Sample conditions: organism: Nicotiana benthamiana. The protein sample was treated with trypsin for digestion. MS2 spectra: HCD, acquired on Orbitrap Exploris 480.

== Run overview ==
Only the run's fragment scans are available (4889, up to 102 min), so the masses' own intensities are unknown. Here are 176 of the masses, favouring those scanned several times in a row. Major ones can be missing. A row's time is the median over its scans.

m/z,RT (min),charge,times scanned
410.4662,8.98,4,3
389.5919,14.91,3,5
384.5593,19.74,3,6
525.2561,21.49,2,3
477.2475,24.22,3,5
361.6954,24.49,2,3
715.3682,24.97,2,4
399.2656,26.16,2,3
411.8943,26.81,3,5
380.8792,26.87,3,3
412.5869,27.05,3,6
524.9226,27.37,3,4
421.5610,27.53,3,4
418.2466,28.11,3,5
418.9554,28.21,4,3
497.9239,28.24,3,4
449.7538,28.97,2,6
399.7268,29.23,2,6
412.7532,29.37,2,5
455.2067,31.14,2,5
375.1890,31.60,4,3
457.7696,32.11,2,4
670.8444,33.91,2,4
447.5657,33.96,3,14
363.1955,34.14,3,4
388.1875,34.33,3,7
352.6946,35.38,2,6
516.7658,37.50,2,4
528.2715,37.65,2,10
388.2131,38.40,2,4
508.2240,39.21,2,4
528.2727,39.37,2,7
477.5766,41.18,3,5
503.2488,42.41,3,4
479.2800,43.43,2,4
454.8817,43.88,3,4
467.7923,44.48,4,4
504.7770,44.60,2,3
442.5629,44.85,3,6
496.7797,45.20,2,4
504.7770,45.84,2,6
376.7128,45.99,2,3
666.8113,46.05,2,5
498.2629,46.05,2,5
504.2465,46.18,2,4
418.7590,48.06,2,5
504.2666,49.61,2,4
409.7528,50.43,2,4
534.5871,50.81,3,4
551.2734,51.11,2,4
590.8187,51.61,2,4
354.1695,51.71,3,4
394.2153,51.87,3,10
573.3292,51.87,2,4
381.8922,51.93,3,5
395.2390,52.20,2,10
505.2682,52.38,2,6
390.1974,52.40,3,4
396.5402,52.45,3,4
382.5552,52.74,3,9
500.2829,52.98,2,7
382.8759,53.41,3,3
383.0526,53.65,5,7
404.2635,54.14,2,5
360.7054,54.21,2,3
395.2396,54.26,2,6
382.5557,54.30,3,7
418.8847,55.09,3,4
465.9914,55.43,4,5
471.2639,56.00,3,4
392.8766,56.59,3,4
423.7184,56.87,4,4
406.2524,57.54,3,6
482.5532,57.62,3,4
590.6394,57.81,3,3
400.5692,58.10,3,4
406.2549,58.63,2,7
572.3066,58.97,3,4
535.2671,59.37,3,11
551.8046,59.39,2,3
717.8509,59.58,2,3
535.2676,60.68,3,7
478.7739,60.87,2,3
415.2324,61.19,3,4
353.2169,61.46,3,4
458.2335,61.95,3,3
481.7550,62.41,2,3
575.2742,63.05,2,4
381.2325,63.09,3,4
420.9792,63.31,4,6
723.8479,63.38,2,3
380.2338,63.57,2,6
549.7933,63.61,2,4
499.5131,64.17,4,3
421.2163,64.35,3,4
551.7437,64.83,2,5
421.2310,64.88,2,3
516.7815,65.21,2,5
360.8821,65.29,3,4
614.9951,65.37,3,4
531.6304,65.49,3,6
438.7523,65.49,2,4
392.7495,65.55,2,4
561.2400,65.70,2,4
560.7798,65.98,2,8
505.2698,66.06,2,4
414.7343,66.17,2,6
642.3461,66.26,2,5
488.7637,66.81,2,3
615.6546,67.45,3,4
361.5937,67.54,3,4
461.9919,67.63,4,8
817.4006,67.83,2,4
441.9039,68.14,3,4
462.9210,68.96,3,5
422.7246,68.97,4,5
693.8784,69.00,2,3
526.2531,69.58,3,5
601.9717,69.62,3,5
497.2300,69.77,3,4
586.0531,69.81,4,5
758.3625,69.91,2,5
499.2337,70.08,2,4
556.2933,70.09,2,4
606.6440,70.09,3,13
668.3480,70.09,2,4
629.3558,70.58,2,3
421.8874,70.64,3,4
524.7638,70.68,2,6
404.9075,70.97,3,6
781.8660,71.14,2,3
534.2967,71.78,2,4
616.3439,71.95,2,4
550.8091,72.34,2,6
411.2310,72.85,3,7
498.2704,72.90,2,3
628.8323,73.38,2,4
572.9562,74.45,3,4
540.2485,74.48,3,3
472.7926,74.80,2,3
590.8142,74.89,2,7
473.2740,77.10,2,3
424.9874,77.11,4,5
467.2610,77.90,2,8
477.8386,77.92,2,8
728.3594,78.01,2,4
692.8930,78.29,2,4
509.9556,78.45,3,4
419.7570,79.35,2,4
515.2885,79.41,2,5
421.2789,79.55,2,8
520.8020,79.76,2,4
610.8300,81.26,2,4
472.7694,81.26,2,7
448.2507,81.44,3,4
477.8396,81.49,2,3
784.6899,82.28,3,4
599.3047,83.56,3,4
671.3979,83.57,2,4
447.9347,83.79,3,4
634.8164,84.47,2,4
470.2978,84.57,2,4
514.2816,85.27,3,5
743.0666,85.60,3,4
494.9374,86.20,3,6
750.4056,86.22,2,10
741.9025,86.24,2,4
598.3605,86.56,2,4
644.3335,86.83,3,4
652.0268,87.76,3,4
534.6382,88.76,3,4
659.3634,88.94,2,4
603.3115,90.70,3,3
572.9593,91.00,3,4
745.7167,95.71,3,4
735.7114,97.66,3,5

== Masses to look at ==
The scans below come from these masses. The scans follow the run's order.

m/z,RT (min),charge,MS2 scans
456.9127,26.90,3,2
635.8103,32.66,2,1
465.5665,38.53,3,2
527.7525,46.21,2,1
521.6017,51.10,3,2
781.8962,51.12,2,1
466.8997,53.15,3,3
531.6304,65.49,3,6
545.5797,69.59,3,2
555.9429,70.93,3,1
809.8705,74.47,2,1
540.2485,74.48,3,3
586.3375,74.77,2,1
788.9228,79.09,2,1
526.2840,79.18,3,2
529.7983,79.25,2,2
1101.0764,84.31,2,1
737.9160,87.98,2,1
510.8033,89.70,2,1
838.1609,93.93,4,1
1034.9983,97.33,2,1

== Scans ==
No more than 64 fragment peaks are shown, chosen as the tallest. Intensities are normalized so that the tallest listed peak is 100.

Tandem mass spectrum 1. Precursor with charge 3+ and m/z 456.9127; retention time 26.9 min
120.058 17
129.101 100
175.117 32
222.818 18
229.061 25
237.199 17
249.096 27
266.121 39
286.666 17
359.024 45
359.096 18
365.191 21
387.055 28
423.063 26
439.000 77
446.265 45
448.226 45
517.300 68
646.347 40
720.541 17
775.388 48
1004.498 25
Best hit: HQVTKEEASAIR
Certainty: firm
Competing matches: -
Explained peaks: 175.117: y(1), 249.096: b(2)-NH3, 266.121: b(2), 365.191: b(3), 446.265: y(4), 448.226: b(4)-H2O, 517.300: y(5), 646.347: y(6), 775.388: y(7)

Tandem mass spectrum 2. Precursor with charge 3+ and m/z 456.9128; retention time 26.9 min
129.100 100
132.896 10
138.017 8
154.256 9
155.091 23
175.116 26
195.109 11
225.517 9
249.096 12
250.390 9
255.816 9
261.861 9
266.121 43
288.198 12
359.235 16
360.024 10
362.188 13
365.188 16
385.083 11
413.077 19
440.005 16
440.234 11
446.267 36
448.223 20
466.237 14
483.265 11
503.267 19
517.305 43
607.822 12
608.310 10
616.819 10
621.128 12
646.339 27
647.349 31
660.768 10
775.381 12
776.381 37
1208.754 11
Same precursor as scan 1 and at about the same time. Shared peaks include scan 1's b(2), b(3), y(1), y(4), y(5), y(6) and y(7).
Best hit: HQVTKEEASAIR
Certainty: firm
Competing matches: -
Explained peaks: 175.116: y(1), 249.096: b(2)-NH3, 266.121: b(2), 288.198: y(2), 359.235: y(3), 362.188: b(6)²⁺, 365.188: b(3), 446.267: y(4), 448.223: b(4)-H2O, 466.237: b(4), 517.305: y(5), 646.339: y(6), 775.381: y(7)

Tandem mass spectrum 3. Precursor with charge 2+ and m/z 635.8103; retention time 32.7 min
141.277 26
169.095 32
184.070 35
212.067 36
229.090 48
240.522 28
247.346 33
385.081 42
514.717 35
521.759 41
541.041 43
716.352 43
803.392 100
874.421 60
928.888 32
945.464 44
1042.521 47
Best hit: NNPAASSSGNVPR
Certainty: good
Competing matches: -
Explained peaks: 169.095: internal-PA, 212.067: b(2)-NH3, 229.090: b(2), 521.759: y(11)²⁺, 716.352: y(7), 803.392: y(8), 874.421: y(9), 945.464: y(10), 1042.521: y(11)

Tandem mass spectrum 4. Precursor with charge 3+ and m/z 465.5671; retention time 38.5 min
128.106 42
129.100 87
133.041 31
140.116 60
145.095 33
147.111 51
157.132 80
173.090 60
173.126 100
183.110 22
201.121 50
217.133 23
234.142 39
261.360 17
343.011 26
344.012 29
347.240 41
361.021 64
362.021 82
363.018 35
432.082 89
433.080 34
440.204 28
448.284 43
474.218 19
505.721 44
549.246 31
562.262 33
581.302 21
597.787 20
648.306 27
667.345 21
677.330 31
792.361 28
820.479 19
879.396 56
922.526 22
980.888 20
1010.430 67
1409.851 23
Best hit: VTAIMSDKGEESK
Certainty: firm
Competing matches: -
Explained peaks: 129.100: y(1)-H2O, 147.111: y(1), 173.090: y(3)-H2O²⁺, 173.126: a(2), 183.110: b(2)-H2O, 201.121: b(2), 234.142: y(2), 440.204: y(8)²⁺, 474.218: y(4)-H2O, 505.721: y(9)²⁺, 549.246: y(5), 562.262: y(10)²⁺, 648.306: y(12)²⁺, 792.361: y(7), 879.396: y(8), 1010.430: y(9)

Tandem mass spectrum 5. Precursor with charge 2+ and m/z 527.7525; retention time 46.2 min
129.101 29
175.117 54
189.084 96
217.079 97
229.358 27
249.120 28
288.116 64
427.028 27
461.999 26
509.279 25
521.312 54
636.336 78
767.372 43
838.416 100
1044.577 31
Best hit: SEAMDAFKR
Certainty: firm
Competing matches: -
Explained peaks: 175.117: y(1), 189.084: a(2), 217.079: b(2), 288.116: b(3), 521.312: y(4), 636.336: y(5), 767.372: y(6), 838.416: y(7)

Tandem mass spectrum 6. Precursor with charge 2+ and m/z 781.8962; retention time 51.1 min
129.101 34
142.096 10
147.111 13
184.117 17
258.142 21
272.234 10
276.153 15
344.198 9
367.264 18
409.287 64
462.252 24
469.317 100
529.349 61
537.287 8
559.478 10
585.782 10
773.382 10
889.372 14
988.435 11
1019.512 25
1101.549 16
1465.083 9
Best hit: KTDAQSEEVISVEK
Certainty: tentative
Competing matches: KTDAQSEEVLSVEK (tentative)
The sequence fits with Ile and with Leu.
Explained peaks, taking the likeliest candidate: 129.101: y(1)-H2O, 147.111: y(1), 258.142: y(2)-H2O, 276.153: y(2), 462.252: y(4), 585.782: b(11)-H2O²⁺, 773.382: precursor-NH3²⁺, 889.372: b(8), 988.435: b(9), 1019.512: y(9), 1101.549: b(10)

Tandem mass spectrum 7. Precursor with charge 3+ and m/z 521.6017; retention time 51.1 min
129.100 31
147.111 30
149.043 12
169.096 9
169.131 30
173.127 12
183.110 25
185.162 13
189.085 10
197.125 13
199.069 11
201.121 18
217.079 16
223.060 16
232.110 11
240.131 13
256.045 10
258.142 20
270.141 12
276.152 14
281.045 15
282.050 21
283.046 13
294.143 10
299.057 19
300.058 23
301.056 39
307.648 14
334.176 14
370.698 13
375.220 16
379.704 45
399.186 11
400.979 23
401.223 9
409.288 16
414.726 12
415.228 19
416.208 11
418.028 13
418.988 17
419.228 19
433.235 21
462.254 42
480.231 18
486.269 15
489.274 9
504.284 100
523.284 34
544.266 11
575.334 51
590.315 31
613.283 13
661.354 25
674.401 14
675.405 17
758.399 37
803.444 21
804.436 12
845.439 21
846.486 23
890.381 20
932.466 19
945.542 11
Best hit: KTDAQSEEVISVEK
Certainty: tentative
Competing matches: KTDAQSEEVLSVEK (tentative)
The sequence fits with Ile and with Leu.
Explained peaks, taking the likeliest candidate: 129.100: y(1)-H2O, 147.111: y(1), 258.142: y(2)-H2O, 276.152: y(2), 375.220: y(3), 399.186: b(4)-NH3, 416.208: b(4), 462.254: y(4), 544.266: b(5), 575.334: y(5), 613.283: b(6)-H2O, 674.401: y(6), 803.444: y(7)

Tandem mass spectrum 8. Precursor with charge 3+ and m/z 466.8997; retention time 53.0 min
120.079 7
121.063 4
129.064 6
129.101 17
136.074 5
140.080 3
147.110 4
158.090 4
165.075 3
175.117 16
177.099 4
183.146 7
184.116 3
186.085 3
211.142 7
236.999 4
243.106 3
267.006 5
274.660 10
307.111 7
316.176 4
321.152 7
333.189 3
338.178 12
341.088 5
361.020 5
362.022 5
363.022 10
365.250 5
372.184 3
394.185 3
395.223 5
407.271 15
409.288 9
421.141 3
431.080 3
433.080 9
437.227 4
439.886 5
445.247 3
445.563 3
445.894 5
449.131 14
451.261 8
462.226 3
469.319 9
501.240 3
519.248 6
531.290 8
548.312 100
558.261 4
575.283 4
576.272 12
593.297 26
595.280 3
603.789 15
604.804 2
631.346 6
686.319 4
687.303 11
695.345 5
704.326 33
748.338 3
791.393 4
Best hit: KGFEGGQM(+15.99)PLYR
Certainty: firm
Competing matches: -
Explained peaks: 120.079: imm. F, 136.074: imm. Y, 158.090: y(1)-NH3, 175.117: y(1), 183.146: internal-PL-CO, 186.085: internal-GQ, 211.142: internal-PL, 243.106: internal-GGQ, 274.660: y(4)²⁺, 321.152: y(2)-NH3, 333.189: b(3), 338.178: y(2), 445.563: precursor-CH4SO³⁺, 445.894: precursor-CH4SO³⁺ M+1, 451.261: y(3), 462.226: b(4), 501.240: b(5)-H2O, 519.248: b(5), 531.290: y(4)-NH3, 548.312: y(4), 558.261: b(6)-H2O, 576.272: b(6), 631.346: y(5)-CH4SO, 686.319: b(7)-H2O, 687.303: b(7)-NH3, 695.345: y(5), 704.326: b(7)

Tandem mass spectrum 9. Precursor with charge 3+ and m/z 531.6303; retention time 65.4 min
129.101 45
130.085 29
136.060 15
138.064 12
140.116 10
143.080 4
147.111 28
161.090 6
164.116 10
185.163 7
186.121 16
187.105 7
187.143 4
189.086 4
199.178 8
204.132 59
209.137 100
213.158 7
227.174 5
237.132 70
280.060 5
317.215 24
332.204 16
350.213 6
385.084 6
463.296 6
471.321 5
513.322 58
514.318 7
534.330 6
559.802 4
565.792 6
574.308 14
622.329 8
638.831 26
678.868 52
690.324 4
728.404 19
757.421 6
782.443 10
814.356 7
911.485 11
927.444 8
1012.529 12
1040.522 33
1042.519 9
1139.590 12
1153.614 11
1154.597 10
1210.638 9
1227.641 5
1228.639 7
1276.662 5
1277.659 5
Best hit: HVLLAVRNDEELGK
Certainty: firm
Competing matches: -
Explained peaks: 129.101: y(1)-H2O, 130.085: y(1)-NH3, 147.111: y(1), 185.163: internal-VL-CO, 186.121: y(2)-H2O, 187.105: y(2)-NH3, 199.178: internal-LL-CO, 204.132: y(2), 209.137: a(2), 213.158: internal-VL, 227.174: internal-LL, 237.132: b(2), 317.215: y(3), 332.204: b(3)-H2O, 350.213: b(3), 463.296: b(4), 534.330: b(5), 565.792: y(10)²⁺, 574.308: b(10)²⁺, 622.329: y(11)²⁺, 638.831: b(11)²⁺, 678.868: y(12)²⁺, 690.324: y(6), 728.404: y(13)²⁺, 1042.519: y(9)-NH3, 1276.662: b(11), 1277.659: b(11) M+1

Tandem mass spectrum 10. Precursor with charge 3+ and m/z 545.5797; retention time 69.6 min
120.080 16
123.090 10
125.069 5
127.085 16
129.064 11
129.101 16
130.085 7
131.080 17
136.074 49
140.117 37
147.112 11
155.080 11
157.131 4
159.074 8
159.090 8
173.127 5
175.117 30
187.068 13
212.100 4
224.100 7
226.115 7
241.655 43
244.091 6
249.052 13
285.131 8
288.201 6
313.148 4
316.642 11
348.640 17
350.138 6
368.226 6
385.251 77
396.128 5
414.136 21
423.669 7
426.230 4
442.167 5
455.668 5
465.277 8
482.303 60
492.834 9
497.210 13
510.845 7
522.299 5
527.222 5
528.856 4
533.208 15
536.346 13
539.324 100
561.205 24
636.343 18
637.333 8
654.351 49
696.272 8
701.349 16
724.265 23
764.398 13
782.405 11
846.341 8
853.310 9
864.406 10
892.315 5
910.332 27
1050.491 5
Best hit: M(+15.99)EHFYEGADGPPLR
Certainty: firm
Competing matches: -
Explained peaks: 120.080: imm. F, 127.085: internal-GP-CO, 129.064: internal-GA, 136.074: imm. Y, 155.080: internal-GP, 159.074: internal-EG-CO, 175.117: y(1), 187.068: internal-EG, 241.655: y(4)²⁺, 244.091: internal-GAD, 285.131: internal-HF, 288.201: y(2), 368.226: y(3)-NH3, 385.251: y(3), 396.128: b(3)-H2O, 414.136: b(3), 455.668: b(7)²⁺, 465.277: y(4)-NH3, 482.303: y(4), 497.210: b(4)-CH4SO, 522.299: y(5)-NH3, 533.208: a(4), 539.324: y(5), 561.205: b(4), 636.343: y(6)-H2O, 654.351: y(6), 696.272: a(5), 724.265: b(5), 764.398: y(8)-H2O, 782.405: y(8), 853.310: b(6), 892.315: b(7)-H2O, 910.332: b(7)

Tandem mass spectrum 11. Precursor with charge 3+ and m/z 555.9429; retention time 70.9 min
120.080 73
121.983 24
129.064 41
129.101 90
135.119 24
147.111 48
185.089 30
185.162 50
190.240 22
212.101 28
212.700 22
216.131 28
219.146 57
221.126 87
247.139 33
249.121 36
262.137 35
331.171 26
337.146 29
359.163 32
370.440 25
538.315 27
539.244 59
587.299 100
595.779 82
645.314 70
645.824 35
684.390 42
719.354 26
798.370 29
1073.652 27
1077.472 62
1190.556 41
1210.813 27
Best hit: GATFVIDC(+57.02)SKPVEDK
Certainty: firm
Competing matches: -
Explained peaks: 120.080: imm. F, 129.064: b(2), 129.101: y(1)-H2O, 147.111: y(1), 212.101: b(3)-H2O, 216.131: internal-SK, 219.146: internal-FV-CO, 221.126: internal-TF-CO, 247.139: internal-FV, 249.121: internal-TF, 262.137: y(2), 359.163: b(4)-H2O, 539.244: y(9)²⁺, 587.299: y(5), 595.779: y(10)²⁺, 645.314: y(11)²⁺, 1077.472: y(9), 1190.556: y(10)

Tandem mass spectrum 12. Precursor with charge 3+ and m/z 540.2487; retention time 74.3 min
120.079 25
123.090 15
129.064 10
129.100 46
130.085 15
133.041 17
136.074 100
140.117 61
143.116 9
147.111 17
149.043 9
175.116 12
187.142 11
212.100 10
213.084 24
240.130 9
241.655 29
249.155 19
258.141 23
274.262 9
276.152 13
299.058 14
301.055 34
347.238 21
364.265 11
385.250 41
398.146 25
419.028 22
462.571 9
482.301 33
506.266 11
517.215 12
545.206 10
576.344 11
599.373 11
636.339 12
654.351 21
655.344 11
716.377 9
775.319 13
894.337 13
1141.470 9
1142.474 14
Relative to scan 10, this peptide measures about 15.99 Da lighter. The peaks in common include scan 10's y(1), y(3), y(4), y(4)²⁺ and y(6). Moved by the same mass: scan 10's b(3) to 398.146, b(4) to 545.206, b(7) to 894.337.
Best hit: MEHFYEGADGPPLR
Certainty: good
Competing matches: -
Explained peaks: 120.079: imm. F, 136.074: imm. Y, 175.116: y(1), 241.655: y(4)²⁺, 385.250: y(3), 398.146: b(3), 482.301: y(4), 517.215: a(4), 545.206: b(4), 636.339: y(6)-H2O, 654.351: y(6), 894.337: b(7)

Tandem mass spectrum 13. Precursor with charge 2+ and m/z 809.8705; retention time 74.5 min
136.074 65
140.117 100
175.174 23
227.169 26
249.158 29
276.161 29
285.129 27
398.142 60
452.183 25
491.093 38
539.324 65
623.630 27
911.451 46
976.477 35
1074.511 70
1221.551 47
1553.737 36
Best hit: MEHFYEGADGPPLR
Certainty: good
Competing matches: -
Explained peaks: 136.074: imm. Y, 398.142: b(3), 539.324: y(5), 911.451: y(9), 1074.511: y(10)

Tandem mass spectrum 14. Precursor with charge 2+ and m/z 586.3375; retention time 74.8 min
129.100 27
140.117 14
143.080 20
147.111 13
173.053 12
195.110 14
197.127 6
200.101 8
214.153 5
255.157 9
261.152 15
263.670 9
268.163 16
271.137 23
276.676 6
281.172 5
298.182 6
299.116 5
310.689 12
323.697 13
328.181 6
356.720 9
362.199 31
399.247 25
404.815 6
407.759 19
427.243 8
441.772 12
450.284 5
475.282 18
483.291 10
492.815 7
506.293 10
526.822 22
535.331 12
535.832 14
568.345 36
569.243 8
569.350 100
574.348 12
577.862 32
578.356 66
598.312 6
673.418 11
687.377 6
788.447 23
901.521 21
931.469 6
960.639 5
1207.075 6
Best hit: AAQLDVVLTNK
Certainty: tentative
Competing matches: AAQLDVVITNK (tentative)
The sequence fits with Ile and with Leu.
Explained peaks, taking the likeliest candidate: 129.100: y(1)-H2O, 143.080: b(2), 147.111: y(1), 261.152: y(2), 271.137: b(3), 328.181: internal-LDV, 362.199: y(3), 475.282: y(4), 506.293: y(9)-H2O²⁺, 574.348: y(5), 598.312: b(6), 673.418: y(6), 788.447: y(7), 901.521: y(8)

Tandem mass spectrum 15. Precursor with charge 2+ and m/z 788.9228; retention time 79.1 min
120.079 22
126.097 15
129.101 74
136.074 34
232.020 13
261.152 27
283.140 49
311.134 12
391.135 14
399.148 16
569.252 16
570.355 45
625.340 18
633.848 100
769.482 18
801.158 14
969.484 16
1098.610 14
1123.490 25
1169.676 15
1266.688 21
Best hit: FYPADDVAKPLVNK
Certainty: good
Competing matches: -
Explained peaks: 120.079: imm. F, 129.101: y(1)-H2O, 136.074: imm. Y, 261.152: y(2), 283.140: a(2), 311.134: b(2), 399.148: internal-PADD, 569.252: internal-PADDVA, 570.355: y(5), 625.340: y(12)-NH3²⁺, 633.848: y(12)²⁺, 769.482: y(7), 1098.610: y(10), 1266.688: y(12)

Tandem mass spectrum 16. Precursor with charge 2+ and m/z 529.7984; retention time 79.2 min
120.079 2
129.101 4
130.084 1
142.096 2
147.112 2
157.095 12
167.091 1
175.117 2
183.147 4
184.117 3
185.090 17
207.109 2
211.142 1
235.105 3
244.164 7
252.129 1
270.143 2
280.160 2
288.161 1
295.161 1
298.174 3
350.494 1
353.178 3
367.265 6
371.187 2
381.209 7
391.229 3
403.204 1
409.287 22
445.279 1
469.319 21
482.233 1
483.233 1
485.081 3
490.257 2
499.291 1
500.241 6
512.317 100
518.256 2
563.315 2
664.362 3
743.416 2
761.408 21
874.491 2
Best hit: SPLPTATFPK
Certainty: firm
Competing matches: -
Explained peaks: 120.079: imm. F, 129.101: y(1)-H2O, 130.084: y(1)-NH3, 147.112: y(1), 157.095: a(2), 185.090: b(2), 244.164: y(2), 270.143: internal-PTA, 280.160: b(3)-H2O, 298.174: b(3), 371.187: internal-PTAT, 381.209: y(7)²⁺, 391.229: y(3), 518.256: internal-PTATF, 563.315: y(5), 664.362: y(6), 743.416: y(7)-H2O, 761.408: y(7), 874.491: y(8)

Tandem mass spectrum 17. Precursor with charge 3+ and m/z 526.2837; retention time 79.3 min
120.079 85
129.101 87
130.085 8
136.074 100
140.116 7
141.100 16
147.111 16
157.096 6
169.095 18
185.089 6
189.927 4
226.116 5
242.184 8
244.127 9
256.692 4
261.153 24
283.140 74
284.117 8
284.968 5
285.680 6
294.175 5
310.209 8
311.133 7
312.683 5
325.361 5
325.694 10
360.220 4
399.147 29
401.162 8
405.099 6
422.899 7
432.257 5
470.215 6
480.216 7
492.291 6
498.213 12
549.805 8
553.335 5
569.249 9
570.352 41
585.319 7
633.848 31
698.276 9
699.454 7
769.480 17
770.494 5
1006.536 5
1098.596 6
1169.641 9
Same neutral mass as scan 15, in a different charge state and at about the same time. The peaks in common include scan 15's b(2), y(2), y(5), y(7), y(10) and y(12)²⁺.
Best hit: FYPADDVAKPLVNK
Certainty: firm
Competing matches: -
Explained peaks: 120.079: imm. F, 129.101: y(1)-H2O, 130.085: y(1)-NH3, 136.074: imm. Y, 141.100: internal-PA-CO, 147.111: y(1), 169.095: internal-PA, 244.127: y(2)-NH3, 261.153: y(2), 283.140: a(2), 285.680: y(5)²⁺, 310.209: internal-PLV, 311.133: b(2), 360.220: y(3), 399.147: internal-PADD, 401.162: internal-ADDV, 422.899: y(12)³⁺, 492.291: y(9)²⁺, 498.213: internal-PADDV, 549.805: y(10)²⁺, 553.335: y(5)-NH3, 569.249: internal-PADDVA, 570.352: y(5), 585.319: y(11)²⁺, 633.848: y(12)²⁺, 769.480: y(7), 1098.596: y(10), 1169.641: y(11)

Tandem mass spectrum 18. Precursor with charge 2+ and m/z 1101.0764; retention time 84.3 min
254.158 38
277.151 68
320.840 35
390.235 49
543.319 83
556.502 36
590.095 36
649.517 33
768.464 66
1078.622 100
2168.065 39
Best hit: IYIVTDTSDDPVNPKPGTLR
Certainty: good
Competing matches: -
Explained peaks: 277.151: b(2), 390.235: b(3), 543.319: y(5), 768.464: y(7), 1078.622: y(10)

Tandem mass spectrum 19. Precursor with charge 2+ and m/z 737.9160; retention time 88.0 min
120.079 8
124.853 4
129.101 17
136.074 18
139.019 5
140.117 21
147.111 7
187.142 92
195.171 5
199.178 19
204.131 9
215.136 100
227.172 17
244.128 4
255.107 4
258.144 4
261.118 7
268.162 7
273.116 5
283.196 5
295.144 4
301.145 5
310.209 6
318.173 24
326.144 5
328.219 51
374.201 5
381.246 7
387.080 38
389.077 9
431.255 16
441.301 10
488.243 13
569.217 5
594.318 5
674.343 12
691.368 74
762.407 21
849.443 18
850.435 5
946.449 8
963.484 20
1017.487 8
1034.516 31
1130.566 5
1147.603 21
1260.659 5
Best hit: TIILANSAPYINGK
Certainty: firm
Competing matches: -
Explained peaks: 129.101: y(1)-H2O, 136.074: imm. Y, 147.111: y(1), 187.142: a(2), 199.178: internal-II-CO, 204.131: y(2), 215.136: b(2), 227.172: internal-II, 255.107: internal-ANS-H2O, 261.118: internal-PY, 273.116: internal-ANS, 301.145: y(3)-NH3, 310.209: b(3)-H2O, 318.173: y(3), 328.219: b(3), 374.201: internal-PYI, 431.255: y(4), 441.301: b(4), 488.243: internal-PYIN, 594.318: y(5), 674.343: y(6)-NH3, 691.368: y(6), 762.407: y(7), 849.443: y(8), 946.449: y(9)-NH3, 963.484: y(9), 1017.487: y(10)-NH3, 1034.516: y(10), 1130.566: y(11)-NH3, 1147.603: y(11)

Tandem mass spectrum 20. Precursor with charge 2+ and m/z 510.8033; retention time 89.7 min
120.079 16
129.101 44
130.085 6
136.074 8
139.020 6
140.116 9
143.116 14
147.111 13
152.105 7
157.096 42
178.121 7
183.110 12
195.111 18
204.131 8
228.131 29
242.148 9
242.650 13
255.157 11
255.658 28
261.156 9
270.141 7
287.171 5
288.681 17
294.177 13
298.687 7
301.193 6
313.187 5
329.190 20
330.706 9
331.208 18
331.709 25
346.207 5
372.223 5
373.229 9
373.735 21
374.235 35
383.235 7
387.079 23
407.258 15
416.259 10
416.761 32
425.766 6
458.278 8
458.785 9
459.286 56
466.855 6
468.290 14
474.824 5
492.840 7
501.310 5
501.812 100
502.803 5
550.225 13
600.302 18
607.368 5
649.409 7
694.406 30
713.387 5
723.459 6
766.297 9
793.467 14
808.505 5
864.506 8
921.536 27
Best hit: VGAVSSILFK
Certainty: good
Competing matches: -
Explained peaks: 120.079: imm. F, 129.101: a(2), 130.085: y(1)-NH3, 147.111: y(1), 157.096: b(2), 228.131: b(3), 294.177: y(2), 407.258: y(3), 607.368: y(5), 694.406: y(6), 793.467: y(7), 864.506: y(8), 921.536: y(9)

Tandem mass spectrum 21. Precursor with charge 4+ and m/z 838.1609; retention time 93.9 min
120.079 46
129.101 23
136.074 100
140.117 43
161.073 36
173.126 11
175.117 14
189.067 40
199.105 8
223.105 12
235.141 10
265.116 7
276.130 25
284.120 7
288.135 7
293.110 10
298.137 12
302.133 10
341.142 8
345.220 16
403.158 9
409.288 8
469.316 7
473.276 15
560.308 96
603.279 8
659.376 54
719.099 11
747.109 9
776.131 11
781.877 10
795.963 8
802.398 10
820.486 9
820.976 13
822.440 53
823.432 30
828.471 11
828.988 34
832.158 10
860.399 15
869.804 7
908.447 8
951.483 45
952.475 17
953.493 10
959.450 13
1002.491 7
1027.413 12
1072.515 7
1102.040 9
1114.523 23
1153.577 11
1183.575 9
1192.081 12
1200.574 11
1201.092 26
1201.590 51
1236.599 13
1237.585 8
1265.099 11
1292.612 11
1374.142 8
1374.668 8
Best hit: GMVDSLFQAPTGTGTHHAVLQSYEYVSQGLR
Certainty: firm
Competing matches: -
Explained peaks: 120.079: imm. F, 136.074: imm. Y, 161.073: a(2), 175.117: y(1), 189.067: b(2), 199.105: internal-PT, 265.116: internal-YE-CO, 276.130: internal-FQ, 284.120: internal-VDS-H2O, 288.135: b(3), 293.110: internal-YE, 302.133: internal-VDS, 345.220: y(3), 403.158: b(4), 473.276: y(4), 560.308: y(5), 603.279: b(6), 659.376: y(6), 822.440: y(7), 860.399: b(8)-H2O, 951.483: y(8), 1002.491: b(20)-NH3²⁺, 1102.040: y(20)²⁺, 1114.523: y(9), 1183.575: y(10)-H2O, 1192.081: y(22)-H2O²⁺, 1201.092: y(22)²⁺, 1201.590: y(10), 1236.599: y(23)²⁺, 1374.142: y(25)²⁺

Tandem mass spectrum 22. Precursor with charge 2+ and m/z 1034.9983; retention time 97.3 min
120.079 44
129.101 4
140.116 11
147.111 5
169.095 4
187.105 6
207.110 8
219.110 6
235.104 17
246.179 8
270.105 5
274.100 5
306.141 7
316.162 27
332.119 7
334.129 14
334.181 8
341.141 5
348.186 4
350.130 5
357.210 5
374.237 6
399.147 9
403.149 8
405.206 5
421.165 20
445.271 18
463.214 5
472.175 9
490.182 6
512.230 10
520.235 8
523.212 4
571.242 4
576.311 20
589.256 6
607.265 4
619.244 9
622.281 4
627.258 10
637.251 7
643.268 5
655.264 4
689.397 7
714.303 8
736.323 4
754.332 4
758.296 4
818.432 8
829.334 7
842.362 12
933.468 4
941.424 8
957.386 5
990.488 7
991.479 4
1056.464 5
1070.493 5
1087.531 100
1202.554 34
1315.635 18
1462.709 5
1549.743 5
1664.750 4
Best hit: VSFADSFIDPGDEIMAQVK
Certainty: firm
Competing matches: -
Explained peaks: 120.079: imm. F, 129.101: y(1)-H2O, 147.111: y(1), 169.095: b(2)-H2O, 187.105: b(2), 207.110: internal-SF-CO, 219.110: internal-FA, 235.104: internal-SF, 246.179: y(2), 270.105: internal-DPG, 274.100: internal-ADS, 306.141: internal-SFA, 316.162: b(3)-H2O, 332.119: internal-DSF-H2O, 348.186: internal-SFI, 350.130: internal-DSF, 357.210: y(3)-NH3, 374.237: y(3), 399.147: internal-PGDE, 405.206: b(4), 421.165: internal-SFAD, 445.271: y(4), 463.214: internal-DSFI, 512.230: internal-PGDEI, 520.235: b(5), 576.311: y(5), 589.256: b(6)-H2O, 607.265: b(6), 643.268: internal-PGDEIM, 689.397: y(6), 736.323: b(7)-H2O, 754.332: b(7), 818.432: y(7), 933.468: y(8), 990.488: y(9), 1070.493: y(10)-NH3, 1087.531: y(10), 1202.554: y(11), 1315.635: y(12), 1462.709: y(13), 1549.743: y(14), 1664.750: y(15)

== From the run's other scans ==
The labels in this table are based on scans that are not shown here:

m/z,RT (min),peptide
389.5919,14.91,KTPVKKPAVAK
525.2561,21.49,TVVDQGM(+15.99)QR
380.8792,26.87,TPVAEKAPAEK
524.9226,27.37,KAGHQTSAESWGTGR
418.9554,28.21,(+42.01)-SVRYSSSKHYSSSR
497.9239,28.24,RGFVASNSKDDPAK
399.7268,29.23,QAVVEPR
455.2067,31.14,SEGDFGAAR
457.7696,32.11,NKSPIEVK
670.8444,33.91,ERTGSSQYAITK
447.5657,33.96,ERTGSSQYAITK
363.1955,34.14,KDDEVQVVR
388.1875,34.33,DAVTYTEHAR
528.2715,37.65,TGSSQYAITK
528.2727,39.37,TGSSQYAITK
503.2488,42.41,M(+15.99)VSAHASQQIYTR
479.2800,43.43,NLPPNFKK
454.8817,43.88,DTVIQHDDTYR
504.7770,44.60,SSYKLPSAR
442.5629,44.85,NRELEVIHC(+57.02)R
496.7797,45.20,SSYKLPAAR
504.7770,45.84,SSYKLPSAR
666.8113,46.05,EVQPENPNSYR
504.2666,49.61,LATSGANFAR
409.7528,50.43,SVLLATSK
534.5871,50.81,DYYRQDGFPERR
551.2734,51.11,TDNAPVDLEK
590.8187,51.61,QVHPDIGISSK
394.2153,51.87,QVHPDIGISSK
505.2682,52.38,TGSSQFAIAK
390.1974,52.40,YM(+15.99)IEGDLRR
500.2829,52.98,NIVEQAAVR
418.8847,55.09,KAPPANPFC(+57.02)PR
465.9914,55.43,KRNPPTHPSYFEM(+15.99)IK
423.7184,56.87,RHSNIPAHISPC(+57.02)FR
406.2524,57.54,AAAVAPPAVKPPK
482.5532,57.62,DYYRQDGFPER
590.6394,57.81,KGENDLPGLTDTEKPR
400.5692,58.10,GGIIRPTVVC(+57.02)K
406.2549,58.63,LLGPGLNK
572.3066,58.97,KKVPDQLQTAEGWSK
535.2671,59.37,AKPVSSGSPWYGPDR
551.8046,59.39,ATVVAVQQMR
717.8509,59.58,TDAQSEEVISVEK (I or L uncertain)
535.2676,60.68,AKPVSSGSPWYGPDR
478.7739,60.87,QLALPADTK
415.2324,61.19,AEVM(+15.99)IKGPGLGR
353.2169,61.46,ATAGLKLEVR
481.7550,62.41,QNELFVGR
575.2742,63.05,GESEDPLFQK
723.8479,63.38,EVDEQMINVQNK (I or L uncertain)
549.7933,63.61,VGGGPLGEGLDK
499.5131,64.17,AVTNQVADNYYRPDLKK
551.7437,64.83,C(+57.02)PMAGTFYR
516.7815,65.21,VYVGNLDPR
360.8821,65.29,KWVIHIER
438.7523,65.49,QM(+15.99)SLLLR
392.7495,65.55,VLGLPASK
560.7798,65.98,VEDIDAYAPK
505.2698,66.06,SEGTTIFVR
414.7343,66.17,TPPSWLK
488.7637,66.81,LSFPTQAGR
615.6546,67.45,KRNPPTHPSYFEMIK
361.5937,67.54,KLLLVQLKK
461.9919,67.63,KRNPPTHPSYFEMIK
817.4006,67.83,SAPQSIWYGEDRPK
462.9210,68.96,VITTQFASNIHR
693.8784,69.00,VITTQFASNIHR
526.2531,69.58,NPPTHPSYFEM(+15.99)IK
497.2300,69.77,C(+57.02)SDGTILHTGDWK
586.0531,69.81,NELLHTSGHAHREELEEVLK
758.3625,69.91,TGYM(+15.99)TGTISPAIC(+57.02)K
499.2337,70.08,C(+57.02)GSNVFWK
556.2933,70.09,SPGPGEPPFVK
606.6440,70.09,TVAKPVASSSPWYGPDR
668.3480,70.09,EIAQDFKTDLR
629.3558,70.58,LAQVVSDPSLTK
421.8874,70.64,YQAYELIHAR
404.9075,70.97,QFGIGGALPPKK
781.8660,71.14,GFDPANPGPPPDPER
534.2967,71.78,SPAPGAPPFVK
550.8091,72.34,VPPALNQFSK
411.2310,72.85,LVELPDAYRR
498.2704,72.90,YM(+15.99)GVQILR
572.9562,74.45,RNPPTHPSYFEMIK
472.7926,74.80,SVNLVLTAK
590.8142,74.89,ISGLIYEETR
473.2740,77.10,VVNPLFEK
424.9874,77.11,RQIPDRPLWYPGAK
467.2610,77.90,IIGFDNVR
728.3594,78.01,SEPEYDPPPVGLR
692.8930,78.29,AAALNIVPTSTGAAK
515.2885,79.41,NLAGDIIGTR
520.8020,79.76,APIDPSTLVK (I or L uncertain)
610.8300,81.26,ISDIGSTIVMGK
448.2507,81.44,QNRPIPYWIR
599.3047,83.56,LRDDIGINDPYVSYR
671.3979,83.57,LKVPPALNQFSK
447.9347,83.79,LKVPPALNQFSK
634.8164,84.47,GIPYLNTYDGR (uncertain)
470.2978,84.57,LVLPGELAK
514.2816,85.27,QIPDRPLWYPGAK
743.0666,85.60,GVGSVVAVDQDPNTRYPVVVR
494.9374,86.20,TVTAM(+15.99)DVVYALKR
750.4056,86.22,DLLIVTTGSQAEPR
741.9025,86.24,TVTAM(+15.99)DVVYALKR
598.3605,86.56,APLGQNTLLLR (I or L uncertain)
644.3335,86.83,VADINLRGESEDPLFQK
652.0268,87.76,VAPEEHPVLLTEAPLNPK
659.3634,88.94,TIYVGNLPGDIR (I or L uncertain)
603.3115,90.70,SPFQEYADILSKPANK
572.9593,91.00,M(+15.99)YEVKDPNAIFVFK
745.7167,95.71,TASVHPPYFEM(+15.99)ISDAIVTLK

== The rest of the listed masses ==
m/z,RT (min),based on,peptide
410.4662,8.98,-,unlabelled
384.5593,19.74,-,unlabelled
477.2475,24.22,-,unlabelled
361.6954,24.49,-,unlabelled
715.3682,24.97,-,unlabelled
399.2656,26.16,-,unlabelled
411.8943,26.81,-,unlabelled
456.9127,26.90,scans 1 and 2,HQVTKEEASAIR
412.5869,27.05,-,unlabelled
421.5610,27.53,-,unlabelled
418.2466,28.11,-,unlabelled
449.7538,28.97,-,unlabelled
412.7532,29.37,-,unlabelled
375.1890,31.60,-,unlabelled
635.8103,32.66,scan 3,NNPAASSSGNVPR
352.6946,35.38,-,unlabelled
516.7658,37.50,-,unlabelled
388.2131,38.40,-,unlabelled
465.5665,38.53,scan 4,VTAIMSDKGEESK
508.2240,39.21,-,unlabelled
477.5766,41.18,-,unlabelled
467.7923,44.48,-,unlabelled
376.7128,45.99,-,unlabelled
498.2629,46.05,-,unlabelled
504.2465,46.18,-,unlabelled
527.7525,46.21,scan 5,SEAMDAFKR
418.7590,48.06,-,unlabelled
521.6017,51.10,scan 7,KTDAQSEEVISVEK (I or L uncertain)
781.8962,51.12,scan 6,KTDAQSEEVISVEK (I or L uncertain)
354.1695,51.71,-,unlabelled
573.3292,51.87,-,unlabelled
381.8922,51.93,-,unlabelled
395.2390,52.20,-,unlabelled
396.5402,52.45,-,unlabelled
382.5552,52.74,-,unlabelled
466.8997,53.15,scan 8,KGFEGGQM(+15.99)PLYR
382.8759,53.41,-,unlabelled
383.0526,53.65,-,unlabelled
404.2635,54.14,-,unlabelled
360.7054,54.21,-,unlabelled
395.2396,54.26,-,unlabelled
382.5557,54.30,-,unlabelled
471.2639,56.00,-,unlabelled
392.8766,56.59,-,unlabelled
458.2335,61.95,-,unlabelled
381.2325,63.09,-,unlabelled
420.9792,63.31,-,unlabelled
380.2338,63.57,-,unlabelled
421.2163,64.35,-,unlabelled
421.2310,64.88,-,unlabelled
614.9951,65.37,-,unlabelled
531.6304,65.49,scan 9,HVLLAVRNDEELGK
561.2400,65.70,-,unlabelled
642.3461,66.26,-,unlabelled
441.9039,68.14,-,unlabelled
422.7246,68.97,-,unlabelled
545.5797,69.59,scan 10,M(+15.99)EHFYEGADGPPLR
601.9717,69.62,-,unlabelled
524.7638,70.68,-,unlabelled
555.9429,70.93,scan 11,GATFVIDC(+57.02)SKPVEDK
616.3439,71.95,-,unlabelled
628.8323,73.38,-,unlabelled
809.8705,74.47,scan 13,MEHFYEGADGPPLR
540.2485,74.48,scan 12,MEHFYEGADGPPLR
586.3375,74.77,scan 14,AAQLDVVLTNK (I or L uncertain)
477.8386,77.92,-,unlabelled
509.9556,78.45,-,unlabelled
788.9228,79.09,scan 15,FYPADDVAKPLVNK
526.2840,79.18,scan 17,FYPADDVAKPLVNK
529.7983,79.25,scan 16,SPLPTATFPK
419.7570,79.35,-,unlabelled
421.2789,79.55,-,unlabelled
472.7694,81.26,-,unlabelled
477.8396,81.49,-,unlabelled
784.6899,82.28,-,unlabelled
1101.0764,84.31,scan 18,IYIVTDTSDDPVNPKPGTLR
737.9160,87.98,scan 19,TIILANSAPYINGK
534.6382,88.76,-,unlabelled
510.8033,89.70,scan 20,VGAVSSILFK
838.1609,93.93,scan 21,GMVDSLFQAPTGTGTHHAVLQSYEYVSQGLR
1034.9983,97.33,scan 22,VSFADSFIDPGDEIMAQVK
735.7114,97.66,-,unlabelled